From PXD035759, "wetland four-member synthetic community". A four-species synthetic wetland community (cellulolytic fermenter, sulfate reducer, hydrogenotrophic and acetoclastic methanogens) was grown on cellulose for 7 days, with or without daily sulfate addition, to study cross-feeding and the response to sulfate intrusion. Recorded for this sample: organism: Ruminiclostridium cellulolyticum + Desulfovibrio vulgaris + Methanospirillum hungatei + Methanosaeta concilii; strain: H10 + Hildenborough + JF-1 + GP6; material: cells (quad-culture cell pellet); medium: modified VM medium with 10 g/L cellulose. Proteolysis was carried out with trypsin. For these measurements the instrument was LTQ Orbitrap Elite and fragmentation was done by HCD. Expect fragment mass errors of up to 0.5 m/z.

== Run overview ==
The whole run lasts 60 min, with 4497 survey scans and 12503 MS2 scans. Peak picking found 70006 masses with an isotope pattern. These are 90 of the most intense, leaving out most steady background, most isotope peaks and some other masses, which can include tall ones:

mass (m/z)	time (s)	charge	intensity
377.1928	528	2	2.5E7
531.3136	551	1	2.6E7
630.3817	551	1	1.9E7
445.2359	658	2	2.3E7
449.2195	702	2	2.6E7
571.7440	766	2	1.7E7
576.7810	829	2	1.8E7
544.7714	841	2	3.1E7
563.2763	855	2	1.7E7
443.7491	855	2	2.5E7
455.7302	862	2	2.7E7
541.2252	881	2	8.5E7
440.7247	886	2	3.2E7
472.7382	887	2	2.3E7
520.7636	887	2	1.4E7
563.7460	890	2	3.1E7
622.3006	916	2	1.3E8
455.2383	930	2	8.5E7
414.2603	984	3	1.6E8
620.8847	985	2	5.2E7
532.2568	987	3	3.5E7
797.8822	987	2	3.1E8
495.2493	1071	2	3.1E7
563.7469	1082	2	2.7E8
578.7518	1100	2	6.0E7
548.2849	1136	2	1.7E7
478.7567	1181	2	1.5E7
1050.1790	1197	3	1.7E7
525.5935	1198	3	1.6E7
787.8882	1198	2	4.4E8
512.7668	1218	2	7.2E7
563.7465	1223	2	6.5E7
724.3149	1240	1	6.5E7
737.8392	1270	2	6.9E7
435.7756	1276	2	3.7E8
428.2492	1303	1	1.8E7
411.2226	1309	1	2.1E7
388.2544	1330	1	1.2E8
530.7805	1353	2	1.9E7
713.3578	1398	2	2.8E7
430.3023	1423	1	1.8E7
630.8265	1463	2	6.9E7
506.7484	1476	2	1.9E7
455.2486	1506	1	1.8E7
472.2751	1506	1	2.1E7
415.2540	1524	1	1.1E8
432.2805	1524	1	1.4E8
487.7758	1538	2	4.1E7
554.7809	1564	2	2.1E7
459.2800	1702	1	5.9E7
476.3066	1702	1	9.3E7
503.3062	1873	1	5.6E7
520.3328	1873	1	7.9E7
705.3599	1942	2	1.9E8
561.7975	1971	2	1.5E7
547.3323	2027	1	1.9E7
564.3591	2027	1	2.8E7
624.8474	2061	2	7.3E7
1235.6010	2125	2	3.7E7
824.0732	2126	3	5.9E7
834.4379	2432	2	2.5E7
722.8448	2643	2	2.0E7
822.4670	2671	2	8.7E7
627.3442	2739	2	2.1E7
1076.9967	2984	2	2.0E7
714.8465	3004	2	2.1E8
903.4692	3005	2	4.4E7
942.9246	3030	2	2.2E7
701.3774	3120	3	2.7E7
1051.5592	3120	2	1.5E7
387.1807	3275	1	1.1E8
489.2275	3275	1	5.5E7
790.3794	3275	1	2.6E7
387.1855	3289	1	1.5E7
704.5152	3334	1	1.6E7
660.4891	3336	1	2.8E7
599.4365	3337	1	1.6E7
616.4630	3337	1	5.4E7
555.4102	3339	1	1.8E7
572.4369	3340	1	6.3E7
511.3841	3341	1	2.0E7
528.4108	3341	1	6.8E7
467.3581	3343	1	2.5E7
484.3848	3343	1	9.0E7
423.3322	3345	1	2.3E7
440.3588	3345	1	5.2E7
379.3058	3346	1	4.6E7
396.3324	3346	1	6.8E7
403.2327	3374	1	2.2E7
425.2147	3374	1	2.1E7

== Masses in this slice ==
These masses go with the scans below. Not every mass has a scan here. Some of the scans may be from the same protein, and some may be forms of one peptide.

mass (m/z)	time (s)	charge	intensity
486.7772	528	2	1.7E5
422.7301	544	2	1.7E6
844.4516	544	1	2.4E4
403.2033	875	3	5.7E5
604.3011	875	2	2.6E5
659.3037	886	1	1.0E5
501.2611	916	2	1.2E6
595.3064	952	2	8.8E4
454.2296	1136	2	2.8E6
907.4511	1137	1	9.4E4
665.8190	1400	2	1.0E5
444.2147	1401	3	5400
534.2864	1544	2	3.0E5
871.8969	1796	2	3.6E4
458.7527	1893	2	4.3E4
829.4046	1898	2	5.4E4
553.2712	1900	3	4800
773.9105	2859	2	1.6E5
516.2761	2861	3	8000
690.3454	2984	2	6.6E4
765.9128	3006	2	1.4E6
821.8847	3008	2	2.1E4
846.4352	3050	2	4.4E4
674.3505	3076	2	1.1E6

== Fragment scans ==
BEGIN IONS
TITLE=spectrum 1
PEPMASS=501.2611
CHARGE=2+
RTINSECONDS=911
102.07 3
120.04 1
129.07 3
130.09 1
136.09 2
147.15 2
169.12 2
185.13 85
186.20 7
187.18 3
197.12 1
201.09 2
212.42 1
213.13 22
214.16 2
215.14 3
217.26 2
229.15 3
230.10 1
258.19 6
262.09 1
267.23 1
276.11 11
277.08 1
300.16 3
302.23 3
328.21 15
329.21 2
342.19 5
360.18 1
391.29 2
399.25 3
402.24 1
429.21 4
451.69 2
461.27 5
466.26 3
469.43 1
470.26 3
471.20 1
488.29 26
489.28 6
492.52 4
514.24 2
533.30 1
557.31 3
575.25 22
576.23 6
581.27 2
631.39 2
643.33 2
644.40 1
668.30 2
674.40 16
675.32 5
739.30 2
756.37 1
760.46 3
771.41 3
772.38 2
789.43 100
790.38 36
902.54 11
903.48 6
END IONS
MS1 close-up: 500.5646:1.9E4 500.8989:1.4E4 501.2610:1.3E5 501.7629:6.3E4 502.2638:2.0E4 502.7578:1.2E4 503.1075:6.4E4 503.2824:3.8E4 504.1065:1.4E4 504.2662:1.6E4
Explained peaks:
789.43,y7
185.13,a2
790.38,y7+i
488.29,y4
213.13,b2
575.25,y5
674.40,y6
328.21,b3
276.11,y2
902.54,y8
903.48,y8+i
576.23,y5+i
258.19,y2-H2O
489.28,y4+i
675.32,y6+i
129.07,y1-H2O
470.26,y4-H2O
399.25,a4
557.31,y5-H2O
300.16,a3
771.41,y7-H2O
391.29,y3
147.15,y1
Candidates:
1. VIDVSPDEK (prob. 99%)
From: SCP-like extracellular (Ccel_0346, B8I5R5)

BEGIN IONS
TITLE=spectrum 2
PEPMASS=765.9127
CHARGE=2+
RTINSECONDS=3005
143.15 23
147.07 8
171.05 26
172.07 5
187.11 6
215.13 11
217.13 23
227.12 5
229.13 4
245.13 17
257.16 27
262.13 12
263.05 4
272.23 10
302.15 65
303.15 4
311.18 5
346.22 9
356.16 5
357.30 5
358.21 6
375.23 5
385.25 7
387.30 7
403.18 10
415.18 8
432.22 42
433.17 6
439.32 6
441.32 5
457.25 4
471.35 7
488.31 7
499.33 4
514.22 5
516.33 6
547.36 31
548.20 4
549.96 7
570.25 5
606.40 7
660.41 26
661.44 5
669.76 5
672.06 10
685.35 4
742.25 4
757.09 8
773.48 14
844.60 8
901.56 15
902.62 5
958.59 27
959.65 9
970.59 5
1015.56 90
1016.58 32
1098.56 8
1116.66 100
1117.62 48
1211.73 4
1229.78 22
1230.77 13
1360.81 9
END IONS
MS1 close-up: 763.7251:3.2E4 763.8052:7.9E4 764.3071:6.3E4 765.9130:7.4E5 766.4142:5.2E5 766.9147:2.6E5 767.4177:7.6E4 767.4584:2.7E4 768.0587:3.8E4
Explained peaks:
1116.66,y12
1015.56,y11
302.15,b3
1117.62,y12+i
432.22,y4
1016.58,y11+i
547.36,y5
958.59,y10
660.41,y6
171.05,b2
143.15,a2
1229.78,y13
245.13,y2-NH3
901.56,y9
773.48,y7
1230.77,y13+i
262.13,y2
672.06,y14-H2O(2+)
1360.81,y14
959.65,y10+i
415.18,b4 or y4-NH3
1098.56,y12-H2O
757.09,prec-H2O(2+)
147.07,y1
844.60,y8
488.31,a5
387.30,a4
606.40,y13-H2O(2+)
433.17,y4+i
358.21,y3-NH3
516.33,b5
661.44,y6+i
902.62,y9+i
375.23,y3
1211.73,y13-H2O
548.20,y5+i
Candidates:
1. GIMLTGGGALLDGLDK (prob. 99%)
From: Cell shape-determining protein MreB (mreB, B8I6P9)

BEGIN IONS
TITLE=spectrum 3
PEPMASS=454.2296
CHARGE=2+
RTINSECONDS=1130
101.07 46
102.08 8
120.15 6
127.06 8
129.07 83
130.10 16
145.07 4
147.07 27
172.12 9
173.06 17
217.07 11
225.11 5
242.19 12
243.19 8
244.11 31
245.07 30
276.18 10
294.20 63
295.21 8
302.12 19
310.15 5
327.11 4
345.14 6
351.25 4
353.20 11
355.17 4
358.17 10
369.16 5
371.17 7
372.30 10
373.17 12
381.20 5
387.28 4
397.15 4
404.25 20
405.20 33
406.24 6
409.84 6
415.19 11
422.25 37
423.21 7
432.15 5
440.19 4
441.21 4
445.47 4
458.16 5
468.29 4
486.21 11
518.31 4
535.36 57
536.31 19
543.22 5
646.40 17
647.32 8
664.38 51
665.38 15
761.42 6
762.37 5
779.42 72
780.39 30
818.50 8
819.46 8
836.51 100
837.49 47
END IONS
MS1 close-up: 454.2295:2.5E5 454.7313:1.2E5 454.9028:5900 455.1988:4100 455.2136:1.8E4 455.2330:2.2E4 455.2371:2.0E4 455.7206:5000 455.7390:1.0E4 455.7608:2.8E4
Explained peaks:
836.51,y7
129.07,b2
779.42,y6
294.20,y2
535.36,y4
664.38,y5
837.49,y7+i
101.07,a2
422.25,y3
405.20,y3-NH3
244.11,b3
780.39,y6+i
147.07,y1
404.25,y3-H2O
536.31,y4+i
646.40,y5-H2O
665.38,y5+i
373.17,b4
486.21,b5
276.18,y2-H2O
818.50,y7-H2O
423.21,y3+i
406.24,y3-NH3+i
120.15,immonium F
345.14,a4
355.17,b4-H2O
468.29,b5-H2O
518.31,y4-NH3
Candidates:
1. AGDELQFK (prob. 99%)
From: Signal peptidase I (Ccel_2462, B8I626)

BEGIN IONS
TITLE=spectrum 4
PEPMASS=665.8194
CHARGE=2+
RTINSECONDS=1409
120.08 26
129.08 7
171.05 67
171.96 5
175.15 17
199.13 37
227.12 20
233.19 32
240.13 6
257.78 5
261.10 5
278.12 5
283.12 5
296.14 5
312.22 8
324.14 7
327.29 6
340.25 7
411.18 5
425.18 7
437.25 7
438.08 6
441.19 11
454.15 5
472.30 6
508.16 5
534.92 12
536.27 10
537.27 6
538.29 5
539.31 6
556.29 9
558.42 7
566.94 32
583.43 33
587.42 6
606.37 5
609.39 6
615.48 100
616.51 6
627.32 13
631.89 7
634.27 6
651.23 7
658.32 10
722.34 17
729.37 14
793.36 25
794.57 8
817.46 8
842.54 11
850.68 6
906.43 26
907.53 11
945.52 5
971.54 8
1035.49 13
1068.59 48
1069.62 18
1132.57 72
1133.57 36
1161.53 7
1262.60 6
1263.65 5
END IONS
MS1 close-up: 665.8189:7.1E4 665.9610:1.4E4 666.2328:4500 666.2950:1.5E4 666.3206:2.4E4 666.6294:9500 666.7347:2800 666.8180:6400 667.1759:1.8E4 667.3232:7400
Explained peaks:
615.48,y11(2+)
1132.57,y10
171.05,a2
199.13,b2
1133.57,y10+i
566.94,y10(2+)
906.43,y8
793.36,y7
722.34,y6
175.15,y1
1035.49,y9
907.53,y8+i
536.27,y4
425.18,b4
651.23,y5
437.25,y3
634.27,y5-NH3
609.39,b6
278.12,b3-H2O
538.29,b5
296.14,b3
Candidates:
1. TPPELAADVM[+15.9949]DR (prob. 99%)
From: Cell shape-determining protein MreB (mreB, B8I6P9)

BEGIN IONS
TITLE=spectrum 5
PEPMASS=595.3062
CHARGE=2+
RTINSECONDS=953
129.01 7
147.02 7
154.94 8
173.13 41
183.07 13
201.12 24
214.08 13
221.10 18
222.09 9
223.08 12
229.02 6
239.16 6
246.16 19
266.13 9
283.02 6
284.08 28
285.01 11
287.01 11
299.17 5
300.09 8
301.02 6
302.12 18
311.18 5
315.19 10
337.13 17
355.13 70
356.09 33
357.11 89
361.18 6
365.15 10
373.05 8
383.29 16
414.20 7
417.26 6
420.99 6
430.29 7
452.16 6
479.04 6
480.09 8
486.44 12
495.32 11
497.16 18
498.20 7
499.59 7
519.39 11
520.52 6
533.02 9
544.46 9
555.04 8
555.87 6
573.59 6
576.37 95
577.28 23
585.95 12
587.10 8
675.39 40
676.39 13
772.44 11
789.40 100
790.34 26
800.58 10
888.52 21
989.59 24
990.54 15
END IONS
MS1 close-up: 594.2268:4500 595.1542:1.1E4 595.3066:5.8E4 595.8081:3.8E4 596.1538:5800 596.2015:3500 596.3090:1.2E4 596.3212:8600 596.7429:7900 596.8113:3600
Explained peaks:
789.40,y8
576.37,y6
173.13,a2
675.39,y7
284.08,b3-H2O
790.34,y8+i
201.12,b2
989.59,y10
577.28,y6+i
888.52,y9
246.16,y2
302.12,b3
383.29,b4-H2O
990.54,y10+i
183.07,b2-H2O
676.39,y7+i
486.44,y10-H2O(2+)
519.39,y5
495.32,y10(2+)
772.44,y8-NH3
147.02,y1
361.18,y3
Candidates:
1. EATVNVGGTDVK (prob. 99%)
From: Periplasmic [Fe] hydrogenase large subunit (hydA, P07598, Nitratidesulfovibrio vulgaris)

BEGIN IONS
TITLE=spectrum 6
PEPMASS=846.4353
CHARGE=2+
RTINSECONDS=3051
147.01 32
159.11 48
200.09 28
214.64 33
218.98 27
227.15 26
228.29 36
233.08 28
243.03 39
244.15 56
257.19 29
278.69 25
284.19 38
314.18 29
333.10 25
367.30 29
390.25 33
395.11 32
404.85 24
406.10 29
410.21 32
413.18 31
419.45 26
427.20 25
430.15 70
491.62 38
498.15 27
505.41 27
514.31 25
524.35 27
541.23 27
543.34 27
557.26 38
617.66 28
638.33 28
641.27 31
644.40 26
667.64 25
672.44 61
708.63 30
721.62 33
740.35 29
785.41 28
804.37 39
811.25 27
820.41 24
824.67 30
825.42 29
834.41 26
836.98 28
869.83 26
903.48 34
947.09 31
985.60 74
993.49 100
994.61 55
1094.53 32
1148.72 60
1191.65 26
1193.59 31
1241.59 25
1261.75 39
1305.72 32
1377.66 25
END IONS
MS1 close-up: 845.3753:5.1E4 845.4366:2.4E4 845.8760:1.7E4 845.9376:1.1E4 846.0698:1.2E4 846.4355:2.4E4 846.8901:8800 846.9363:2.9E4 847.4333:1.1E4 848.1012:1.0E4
Explained peaks:
985.60,y8
430.15,y3
672.44,y5
1148.72,y9
244.15,y2
159.11,immonium W
1261.75,y10
147.01,y1
785.41,y6
543.34,y4
227.15,y2-NH3
Candidates:
1. GAGSGTLYEAIEIWPK (prob. 99%)
From: Amidohydrolase 3 (Ccel_0909, B8I8P8)

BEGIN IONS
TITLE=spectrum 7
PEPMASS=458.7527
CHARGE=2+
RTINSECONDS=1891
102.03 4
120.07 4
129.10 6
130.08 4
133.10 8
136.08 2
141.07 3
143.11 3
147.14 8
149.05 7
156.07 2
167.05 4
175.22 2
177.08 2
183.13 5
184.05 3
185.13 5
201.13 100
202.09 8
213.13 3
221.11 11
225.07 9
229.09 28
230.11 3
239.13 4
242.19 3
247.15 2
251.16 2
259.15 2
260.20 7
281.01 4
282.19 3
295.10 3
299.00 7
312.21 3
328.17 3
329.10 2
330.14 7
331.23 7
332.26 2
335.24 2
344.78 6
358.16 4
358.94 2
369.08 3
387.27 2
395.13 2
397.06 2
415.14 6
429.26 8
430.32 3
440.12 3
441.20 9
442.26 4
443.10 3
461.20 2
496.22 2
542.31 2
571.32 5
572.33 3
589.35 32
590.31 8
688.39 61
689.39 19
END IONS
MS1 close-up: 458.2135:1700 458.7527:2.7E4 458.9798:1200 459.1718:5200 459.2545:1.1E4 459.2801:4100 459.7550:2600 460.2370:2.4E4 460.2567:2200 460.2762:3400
Explained peaks:
201.13,a2
688.39,y6
589.35,y5
229.09,b2
689.39,y6+i
590.31,y5+i
147.14,y1
331.23,y3
260.20,y2
129.10,y1-H2O
571.32,y5-H2O
242.19,y2-H2O
328.17,b3
Candidates:
1. DLVEEALK (prob. 99%)
From: Amidohydrolase 3 (Ccel_0909, B8I8P8)

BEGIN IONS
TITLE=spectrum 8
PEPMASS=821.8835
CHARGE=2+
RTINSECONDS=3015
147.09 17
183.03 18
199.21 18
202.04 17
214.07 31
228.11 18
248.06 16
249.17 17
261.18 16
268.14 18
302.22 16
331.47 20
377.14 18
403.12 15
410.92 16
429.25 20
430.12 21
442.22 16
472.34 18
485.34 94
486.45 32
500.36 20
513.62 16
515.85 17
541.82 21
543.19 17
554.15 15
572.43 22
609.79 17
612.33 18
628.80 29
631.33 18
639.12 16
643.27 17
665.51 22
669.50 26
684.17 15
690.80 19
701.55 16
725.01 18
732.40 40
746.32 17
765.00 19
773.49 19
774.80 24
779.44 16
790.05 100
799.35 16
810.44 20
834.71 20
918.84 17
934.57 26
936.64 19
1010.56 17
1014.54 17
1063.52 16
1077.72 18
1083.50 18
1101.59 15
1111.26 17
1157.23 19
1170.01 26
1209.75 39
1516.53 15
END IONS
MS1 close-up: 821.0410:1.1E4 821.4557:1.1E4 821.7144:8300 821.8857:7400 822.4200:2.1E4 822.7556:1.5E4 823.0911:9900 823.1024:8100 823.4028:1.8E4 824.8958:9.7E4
Explained peaks: none made
Candidates: not identified

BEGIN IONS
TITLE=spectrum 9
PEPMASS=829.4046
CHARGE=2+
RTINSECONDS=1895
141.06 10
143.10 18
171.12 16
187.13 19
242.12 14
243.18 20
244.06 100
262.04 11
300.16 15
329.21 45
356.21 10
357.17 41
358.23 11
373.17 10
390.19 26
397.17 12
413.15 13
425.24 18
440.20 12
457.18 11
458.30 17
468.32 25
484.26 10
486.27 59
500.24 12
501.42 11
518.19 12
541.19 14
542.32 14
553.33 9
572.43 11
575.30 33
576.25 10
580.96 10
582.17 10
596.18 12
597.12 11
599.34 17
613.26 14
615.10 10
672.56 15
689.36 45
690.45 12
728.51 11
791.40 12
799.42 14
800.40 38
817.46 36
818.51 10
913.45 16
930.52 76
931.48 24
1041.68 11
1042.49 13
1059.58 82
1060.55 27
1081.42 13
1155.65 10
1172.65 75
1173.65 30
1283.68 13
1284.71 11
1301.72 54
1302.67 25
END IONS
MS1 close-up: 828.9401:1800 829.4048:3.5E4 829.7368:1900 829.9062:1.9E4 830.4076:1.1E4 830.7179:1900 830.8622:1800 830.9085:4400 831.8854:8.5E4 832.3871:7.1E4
Explained peaks:
244.06,b3
1059.58,y10
930.52,y9
1172.65,y11
486.27,b5
1301.72,y12
329.21,a4
689.36,y7
357.17,b4
800.40,y8-NH3
817.46,y8
575.30,y6
1173.65,y11+i
1060.55,y10+i
390.19,y4
1302.67,y12+i
468.32,b5-H2O
931.48,y9+i
187.13,b2
458.30,a5
599.34,b6
913.45,y9-NH3
799.42,y8-H2O
1042.49,y10-NH3
1283.68,y12-H2O
690.45,y7+i
518.19,y5
262.04,y2
728.51,b7
1284.71,y12-H2O+i
358.23,b4+i
576.25,y6+i
818.51,y8+i
1155.65,y11-NH3
Candidates:
1. DAGLEIELQNGQGADK (prob. 99%)
From: SsuA/THI5-like domain-containing protein (Ccel_0878, B8I8L7)

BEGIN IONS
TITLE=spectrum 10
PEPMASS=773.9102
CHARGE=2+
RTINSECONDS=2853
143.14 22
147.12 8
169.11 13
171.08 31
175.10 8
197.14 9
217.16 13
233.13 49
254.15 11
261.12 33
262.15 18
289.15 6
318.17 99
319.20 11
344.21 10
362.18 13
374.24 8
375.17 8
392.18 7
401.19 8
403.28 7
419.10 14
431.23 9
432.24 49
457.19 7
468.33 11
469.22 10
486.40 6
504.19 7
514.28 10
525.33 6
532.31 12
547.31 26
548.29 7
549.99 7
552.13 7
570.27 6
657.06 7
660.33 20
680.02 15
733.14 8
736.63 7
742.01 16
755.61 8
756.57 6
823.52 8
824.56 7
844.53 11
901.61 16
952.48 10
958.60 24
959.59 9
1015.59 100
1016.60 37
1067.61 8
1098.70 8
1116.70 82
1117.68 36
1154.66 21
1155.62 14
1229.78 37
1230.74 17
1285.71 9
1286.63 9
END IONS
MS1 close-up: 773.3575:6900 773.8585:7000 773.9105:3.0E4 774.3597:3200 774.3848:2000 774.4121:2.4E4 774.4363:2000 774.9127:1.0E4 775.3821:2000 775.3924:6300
Compared with scan 2, the neutral mass is about 16.00 Da heavier. The peaks in common include that scan's y5, y6, y8, y9, y10, y11, y12 and y13. Moved by the same mass: scan 2's b3 to 318.17, b5 to 532.31.
Explained peaks:
1015.59,y11
318.17,b3
1116.70,y12
432.24,y4
1229.78,y13
1016.60,y11+i
1117.68,y12+i
171.08,b2
547.31,y5
958.60,y10
143.14,a2
1154.66,b13-H2O
660.33,y6
262.15,y2
1230.74,y13+i
901.61,y9
680.02,y14-H2O(2+)
1155.62,b13-H2O+i
532.31,b5
844.53,y8
514.28,b5-H2O
1285.71,b14
431.23,b4
959.59,y10+i
1286.63,b14+i
1098.70,y12-H2O
147.12,y1
549.99,y12-H2O(2+)
504.19,a5
403.28,a4
548.29,y5+i
Candidates:
1. GIM[+15.9949]LTGGGALLDGLDK (prob. 99%)
From: Cell shape-determining protein MreB (mreB, B8I6P9)

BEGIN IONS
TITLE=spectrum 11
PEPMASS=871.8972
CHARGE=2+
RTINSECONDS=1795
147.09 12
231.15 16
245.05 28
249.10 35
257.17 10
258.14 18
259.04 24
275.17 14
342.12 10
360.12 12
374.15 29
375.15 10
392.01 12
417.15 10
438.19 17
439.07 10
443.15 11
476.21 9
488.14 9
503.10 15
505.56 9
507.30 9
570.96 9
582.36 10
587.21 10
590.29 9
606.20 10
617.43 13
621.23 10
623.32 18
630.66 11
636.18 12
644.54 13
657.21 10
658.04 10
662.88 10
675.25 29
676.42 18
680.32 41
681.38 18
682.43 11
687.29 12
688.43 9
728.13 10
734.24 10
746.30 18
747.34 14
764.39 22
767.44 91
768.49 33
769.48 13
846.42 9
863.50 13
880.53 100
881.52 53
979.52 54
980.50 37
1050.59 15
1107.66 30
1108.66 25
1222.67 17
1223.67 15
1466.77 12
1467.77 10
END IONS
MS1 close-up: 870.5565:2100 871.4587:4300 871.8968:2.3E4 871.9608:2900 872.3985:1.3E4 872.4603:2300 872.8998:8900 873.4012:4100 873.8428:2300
Explained peaks:
880.53,y8
767.44,y7
979.52,y9
881.52,y8+i
680.32,y6
980.50,y9+i
249.10,a2
768.49,y7+i
1107.66,y11
374.15,b3-H2O
675.25,b6-H2O
1108.66,y11+i
764.39,b7
623.32,y5
746.30,b7-H2O
258.14,y2-NH3
681.38,y6+i
1222.67,y12
438.19,y3
1050.59,y10
1223.67,y12+i
275.17,y2
636.18,b5
1466.77,y14
147.09,y1
1467.77,y14+i
257.17,y2-H2O
375.15,b3-H2O+i
Candidates:
1. EFDEDGAVLSGGQYQK (prob. 99%)
From: ABC transporter related (Ccel_1247, B8I0M8)

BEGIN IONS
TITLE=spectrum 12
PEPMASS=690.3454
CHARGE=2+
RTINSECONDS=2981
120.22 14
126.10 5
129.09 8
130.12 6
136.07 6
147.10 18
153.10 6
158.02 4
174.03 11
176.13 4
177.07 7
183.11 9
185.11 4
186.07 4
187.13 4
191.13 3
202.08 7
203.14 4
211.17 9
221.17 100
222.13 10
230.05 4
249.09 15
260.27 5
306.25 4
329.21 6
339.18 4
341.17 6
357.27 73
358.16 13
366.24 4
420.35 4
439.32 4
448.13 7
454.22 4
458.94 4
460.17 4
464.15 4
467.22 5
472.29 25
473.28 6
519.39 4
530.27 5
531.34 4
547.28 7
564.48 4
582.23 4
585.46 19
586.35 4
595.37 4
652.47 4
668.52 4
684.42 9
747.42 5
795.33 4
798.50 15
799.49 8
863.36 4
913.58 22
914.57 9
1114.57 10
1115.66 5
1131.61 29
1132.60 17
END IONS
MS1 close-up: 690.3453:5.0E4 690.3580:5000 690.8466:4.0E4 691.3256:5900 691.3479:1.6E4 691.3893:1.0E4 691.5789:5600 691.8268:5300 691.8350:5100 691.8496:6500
Explained peaks:
221.17,a2
357.27,y3
1131.61,y9
472.29,y4
913.58,y8
585.46,y5
147.10,y1
1132.60,y9+i
798.50,y7
249.09,b2
120.22,immonium F
358.16,y3+i
1114.57,y9-NH3
914.57,y8+i
684.42,y6
799.49,y7+i
129.09,y1-H2O
473.28,y4+i
260.27,y2
1115.66,y9-NH3+i
467.22,b3
586.35,y5+i
454.22,y4-H2O
582.23,b4
439.32,a3
339.18,y3-H2O
795.33,b6
Candidates:
1. TFW[+31.9898]DNVIDPLK (prob. 90%)
From: Signal peptidase I (Ccel_2462, B8I626)

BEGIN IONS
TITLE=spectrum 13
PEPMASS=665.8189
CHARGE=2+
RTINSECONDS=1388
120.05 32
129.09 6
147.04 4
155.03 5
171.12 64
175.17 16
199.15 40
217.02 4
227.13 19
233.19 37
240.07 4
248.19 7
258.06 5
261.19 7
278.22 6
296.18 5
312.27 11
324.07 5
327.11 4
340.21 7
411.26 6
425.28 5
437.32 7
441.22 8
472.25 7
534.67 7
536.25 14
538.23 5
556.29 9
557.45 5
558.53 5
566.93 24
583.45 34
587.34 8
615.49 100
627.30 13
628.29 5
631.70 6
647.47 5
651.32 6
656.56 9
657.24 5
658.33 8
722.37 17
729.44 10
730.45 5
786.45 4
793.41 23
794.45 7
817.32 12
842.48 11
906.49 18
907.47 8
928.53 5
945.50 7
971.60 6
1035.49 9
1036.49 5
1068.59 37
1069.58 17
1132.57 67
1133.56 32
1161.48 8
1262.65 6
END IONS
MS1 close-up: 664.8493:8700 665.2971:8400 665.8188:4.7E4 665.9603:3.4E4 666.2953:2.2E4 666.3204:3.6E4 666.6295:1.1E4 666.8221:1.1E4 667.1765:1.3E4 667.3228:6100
The same precursor as scan 4 and at about the same time. Recurring here: scan 4's y5, y6, y7, y8, y9, y10, y10(2+) and y11(2+).
Explained peaks:
615.49,y11(2+)
1132.57,y10
171.12,a2
199.15,b2
1133.56,y10+i
566.93,y10(2+)
793.41,y7
906.49,y8
722.37,y6
175.17,y1
536.25,y4
1035.49,y9
656.56,prec-H2O(2+)
907.47,y8+i
794.45,y7+i
437.32,y3
651.32,y5
278.22,b3-H2O
425.28,b4
538.23,b5
1036.49,y9+i
296.18,b3
Candidates:
1. TPPELAADVM[+15.9949]DR (prob. 99%)
From: Cell shape-determining protein MreB (mreB, B8I6P9)

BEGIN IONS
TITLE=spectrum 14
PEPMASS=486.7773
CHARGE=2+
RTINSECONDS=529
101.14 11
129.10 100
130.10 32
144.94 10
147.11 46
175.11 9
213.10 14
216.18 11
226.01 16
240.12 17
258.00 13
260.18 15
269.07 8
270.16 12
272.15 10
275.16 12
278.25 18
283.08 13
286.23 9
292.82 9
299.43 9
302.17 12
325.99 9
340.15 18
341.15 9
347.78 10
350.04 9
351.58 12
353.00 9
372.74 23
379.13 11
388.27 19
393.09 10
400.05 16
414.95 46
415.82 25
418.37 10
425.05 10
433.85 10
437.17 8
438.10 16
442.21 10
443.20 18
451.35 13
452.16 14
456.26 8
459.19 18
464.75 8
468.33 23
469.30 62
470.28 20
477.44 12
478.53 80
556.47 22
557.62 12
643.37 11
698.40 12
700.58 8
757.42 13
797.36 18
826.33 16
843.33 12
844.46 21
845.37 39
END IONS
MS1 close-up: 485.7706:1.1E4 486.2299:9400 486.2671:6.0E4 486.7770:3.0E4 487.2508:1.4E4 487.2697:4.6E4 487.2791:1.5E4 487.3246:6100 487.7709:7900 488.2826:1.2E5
Explained peaks:
129.10,y1-H2O
147.11,y1
556.47,y5
844.46,y8
388.27,y3
459.19,y4
757.42,y7
698.40,b7
275.16,y2
302.17,a3
101.14,a1
216.18,b2
643.37,y6
Candidates:
1. KSNSPALQK (prob. 99%)
From: Small ribosomal subunit protein uS12 (rpsL, B8I5N5)

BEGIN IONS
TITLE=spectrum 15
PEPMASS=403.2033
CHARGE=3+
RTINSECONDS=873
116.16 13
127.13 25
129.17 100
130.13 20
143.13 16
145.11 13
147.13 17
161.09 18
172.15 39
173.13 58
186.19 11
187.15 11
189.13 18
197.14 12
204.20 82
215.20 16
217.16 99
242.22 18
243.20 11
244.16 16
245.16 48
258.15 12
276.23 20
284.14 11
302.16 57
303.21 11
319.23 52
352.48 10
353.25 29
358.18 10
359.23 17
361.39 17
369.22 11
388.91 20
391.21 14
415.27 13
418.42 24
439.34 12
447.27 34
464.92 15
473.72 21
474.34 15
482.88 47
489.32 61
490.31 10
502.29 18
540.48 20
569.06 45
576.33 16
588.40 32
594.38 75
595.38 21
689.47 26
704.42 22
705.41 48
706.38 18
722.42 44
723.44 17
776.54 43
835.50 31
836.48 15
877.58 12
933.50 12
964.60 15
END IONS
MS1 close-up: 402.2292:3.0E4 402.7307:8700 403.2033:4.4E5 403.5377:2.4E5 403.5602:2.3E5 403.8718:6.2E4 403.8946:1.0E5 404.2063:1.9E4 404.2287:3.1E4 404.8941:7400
Compared with scan 3, this peptide measures about 300.14 Da heavier. Recurring here: that scan's b3 and y1. Moved by the same mass: scan 3's y2 to 594.38 (y5 here), y3 to 722.42 (y6 here), y4 to 835.50 (y7 here), y5 to 964.60 (y8 here).
Explained peaks:
129.17,b2 or y1-H2O
204.20,y2
594.38,y5
302.16,y3-NH3
319.23,y3
482.88,y8(2+)
569.06,y10(2+)
722.42,y6
447.27,y4
835.50,y7
418.42,y7(2+)
704.42,y6-H2O
595.38,y5+i
540.48,y9(2+)
147.13,y1
723.44,y6+i
244.16,b3
836.48,y7+i
964.60,y8
186.19,y2-H2O
Candidates:
1. AGDELQFKDGK (prob. 99%)
From: Signal peptidase I (Ccel_2462, B8I626)

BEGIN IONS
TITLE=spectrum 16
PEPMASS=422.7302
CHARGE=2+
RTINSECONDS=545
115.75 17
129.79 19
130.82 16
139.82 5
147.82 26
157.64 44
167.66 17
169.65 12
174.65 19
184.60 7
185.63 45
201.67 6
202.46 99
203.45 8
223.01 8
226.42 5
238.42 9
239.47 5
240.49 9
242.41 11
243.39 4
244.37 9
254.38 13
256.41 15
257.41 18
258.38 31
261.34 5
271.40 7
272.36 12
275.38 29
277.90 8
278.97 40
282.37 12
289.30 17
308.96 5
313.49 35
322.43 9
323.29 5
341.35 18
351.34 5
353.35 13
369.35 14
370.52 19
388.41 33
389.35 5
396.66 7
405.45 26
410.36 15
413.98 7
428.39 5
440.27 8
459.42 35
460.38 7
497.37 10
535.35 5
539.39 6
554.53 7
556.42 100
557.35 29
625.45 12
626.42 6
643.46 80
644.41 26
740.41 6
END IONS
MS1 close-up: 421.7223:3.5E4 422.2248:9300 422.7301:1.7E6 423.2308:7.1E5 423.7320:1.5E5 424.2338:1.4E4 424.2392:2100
Against scan 14, this peptide measures about 128.09 Da lighter. The peaks in common include that scan's y2, y3, y4, y5 and y6.
Explained peaks:
556.42,y5
202.46,b2
643.46,y6
278.97,y5(2+)
459.42,y4
388.41,y3
275.38,y2
557.35,y5+i
644.41,y6+i
370.52,y3-H2O or y7-H2O(2+)
289.30,b3
369.35,b4-NH3
272.36,b3-NH3
322.43,y6(2+)
440.27,b5-NH3
413.98,prec-H2O(2+)
271.40,b3-H2O
460.38,y4+i
539.39,y5-NH3
389.35,y3+i
261.34,a3
Candidates:
1. SNSPALQK (prob. 98%)
From: Small ribosomal subunit protein uS12 (rpsL, B8I5N5)

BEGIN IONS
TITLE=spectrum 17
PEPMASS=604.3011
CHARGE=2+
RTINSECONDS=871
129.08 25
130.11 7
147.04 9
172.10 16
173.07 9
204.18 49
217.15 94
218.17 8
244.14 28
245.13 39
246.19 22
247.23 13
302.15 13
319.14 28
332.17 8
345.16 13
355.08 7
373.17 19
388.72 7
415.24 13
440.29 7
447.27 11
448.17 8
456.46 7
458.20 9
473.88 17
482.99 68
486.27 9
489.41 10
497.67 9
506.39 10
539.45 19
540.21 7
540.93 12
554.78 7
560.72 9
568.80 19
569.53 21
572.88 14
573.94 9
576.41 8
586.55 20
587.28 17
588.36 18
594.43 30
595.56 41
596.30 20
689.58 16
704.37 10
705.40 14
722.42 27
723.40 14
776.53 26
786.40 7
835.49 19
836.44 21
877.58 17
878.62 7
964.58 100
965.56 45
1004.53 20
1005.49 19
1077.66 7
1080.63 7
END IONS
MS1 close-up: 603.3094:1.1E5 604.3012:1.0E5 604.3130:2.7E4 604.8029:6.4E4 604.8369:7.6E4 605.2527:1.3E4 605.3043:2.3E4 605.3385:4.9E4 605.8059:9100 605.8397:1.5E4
Same neutral mass as scan 15, in a different charge state and at about the same time. The peaks in common include that scan's y3, y4, y5, y6, y7, y8, y8(2+) and y10(2+).
Explained peaks:
964.58,y8
482.99,y8(2+)
204.18,y2
965.56,y8+i
595.56,prec-H2O(2+)
594.43,y5
319.14,y3
244.14,b3
722.42,y6
129.08,b2
596.30,b6-H2O
1004.53,b9
373.17,b4
568.80,y10(2+)
835.49,y7
705.40,y6-NH3
723.40,y6+i
302.15,y3-NH3
345.16,a4
447.27,y4
704.37,y6-H2O
486.27,b5
147.04,y1
355.08,b4-H2O
Candidates:
1. AGDELQFKDGK (prob. 99%)
From: Signal peptidase I (Ccel_2462, B8I626)

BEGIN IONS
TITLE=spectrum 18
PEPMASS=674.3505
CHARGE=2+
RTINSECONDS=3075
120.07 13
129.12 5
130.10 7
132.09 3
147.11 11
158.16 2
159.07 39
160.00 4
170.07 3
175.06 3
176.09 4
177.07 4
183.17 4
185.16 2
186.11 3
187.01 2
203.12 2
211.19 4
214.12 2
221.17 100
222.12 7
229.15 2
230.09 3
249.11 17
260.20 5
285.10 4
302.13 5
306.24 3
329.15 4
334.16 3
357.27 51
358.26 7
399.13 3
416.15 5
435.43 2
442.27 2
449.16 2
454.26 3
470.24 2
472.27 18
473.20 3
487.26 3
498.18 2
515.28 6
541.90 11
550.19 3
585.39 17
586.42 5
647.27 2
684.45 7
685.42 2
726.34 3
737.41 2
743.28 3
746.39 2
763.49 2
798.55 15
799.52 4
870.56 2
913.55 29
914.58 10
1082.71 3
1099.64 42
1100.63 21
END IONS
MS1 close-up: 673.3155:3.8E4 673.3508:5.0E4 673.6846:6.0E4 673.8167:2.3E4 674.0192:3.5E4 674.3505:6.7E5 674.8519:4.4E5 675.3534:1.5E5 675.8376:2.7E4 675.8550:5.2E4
Relative to scan 12, the neutral mass is about 31.99 Da lighter. Recurring here: that scan's y1, y2, y3, y4, y5, y6, y7 and y8. Shifted by that mass: that scan's b4 to 550.19, b6 to 763.49, y9 to 1099.64.
Explained peaks:
221.17,a2
357.27,y3
1099.64,y9
159.07,immonium W
913.55,y8
1100.63,y9+i
472.27,y4
585.39,y5
249.11,b2
798.55,y7
120.07,immonium F
147.11,y1
914.58,y8+i
130.10,y1-NH3
684.45,y6
358.26,y3+i
260.20,y2
586.42,y5+i
129.12,y1-H2O
799.52,y7+i
473.20,y4+i
550.19,b4
454.26,y4-H2O
763.49,b6
647.27,b5-NH3
746.39,b6-NH3
685.42,y6+i
Candidates:
1. TFWDNVIDPLK (prob. 99%)
From: Signal peptidase I (Ccel_2462, B8I626)

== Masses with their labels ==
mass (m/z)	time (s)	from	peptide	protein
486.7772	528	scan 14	KSNSPALQK	rpsL
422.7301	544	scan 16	SNSPALQK	rpsL
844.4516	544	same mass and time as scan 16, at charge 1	SNSPALQK	rpsL
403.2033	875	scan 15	AGDELQFKDGK	Signal peptidase I (B8I626)
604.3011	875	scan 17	AGDELQFKDGK	Signal peptidase I (B8I626)
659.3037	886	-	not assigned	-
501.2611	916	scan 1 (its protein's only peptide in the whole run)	VIDVSPDEK	SCP-like extracellular (B8I5R5) (rests on one peptide)
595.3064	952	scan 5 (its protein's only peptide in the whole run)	EATVNVGGTDVK	hydA (rests on one peptide)
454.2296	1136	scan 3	AGDELQFK	Signal peptidase I (B8I626)
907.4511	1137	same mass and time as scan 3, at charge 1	AGDELQFK	Signal peptidase I (B8I626)
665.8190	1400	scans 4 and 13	TPPELAADVM[+15.9949]DR	mreB
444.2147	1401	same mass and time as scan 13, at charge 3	TPPELAADVM[+15.9949]DR	mreB
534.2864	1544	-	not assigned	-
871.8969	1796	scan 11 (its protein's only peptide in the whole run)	EFDEDGAVLSGGQYQK	ABC transporter related (B8I0M8) (rests on one peptide)
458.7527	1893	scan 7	DLVEEALK	Amidohydrolase 3 (B8I8P8)
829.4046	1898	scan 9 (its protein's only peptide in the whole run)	DAGLEIELQNGQGADK	SsuA/THI5-like domain-containing protein (B8I8L7) (rests on one peptide)
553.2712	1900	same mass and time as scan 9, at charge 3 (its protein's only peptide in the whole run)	DAGLEIELQNGQGADK	SsuA/THI5-like domain-containing protein (B8I8L7) (rests on one peptide)
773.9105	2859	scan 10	GIM[+15.9949]LTGGGALLDGLDK	mreB
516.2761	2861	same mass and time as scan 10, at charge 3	GIM[+15.9949]LTGGGALLDGLDK	mreB
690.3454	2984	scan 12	TFW[+31.9898]DNVIDPLK	Signal peptidase I (B8I626)
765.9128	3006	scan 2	GIMLTGGGALLDGLDK	mreB
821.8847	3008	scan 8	not assigned	-
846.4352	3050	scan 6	GAGSGTLYEAIEIWPK	Amidohydrolase 3 (B8I8P8)
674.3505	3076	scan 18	TFWDNVIDPLK	Signal peptidase I (B8I626)

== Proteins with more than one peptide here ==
- Scans 2, 4, 10 and 13: 2 peptides of Cell shape-determining protein MreB (mreB, B8I6P9). These scans cover residues 268-295 of its 340 residues.
- Scans 3, 12, 15, 17 and 18: 3 peptides of Signal peptidase I (Ccel_2462, B8I626). These scans cover residues 79-89 and 114-124 of its 189 residues.
- Scans 6 and 7: 2 peptides of Amidohydrolase 3 (Ccel_0909, B8I8P8). These scans cover residues 70-85 and 162-169 of its 418 residues.
- Scans 14 and 16: 2 peptides of Small ribosomal subunit protein uS12 (rpsL, B8I5N5). These scans cover residues 18-26 of its 142 residues.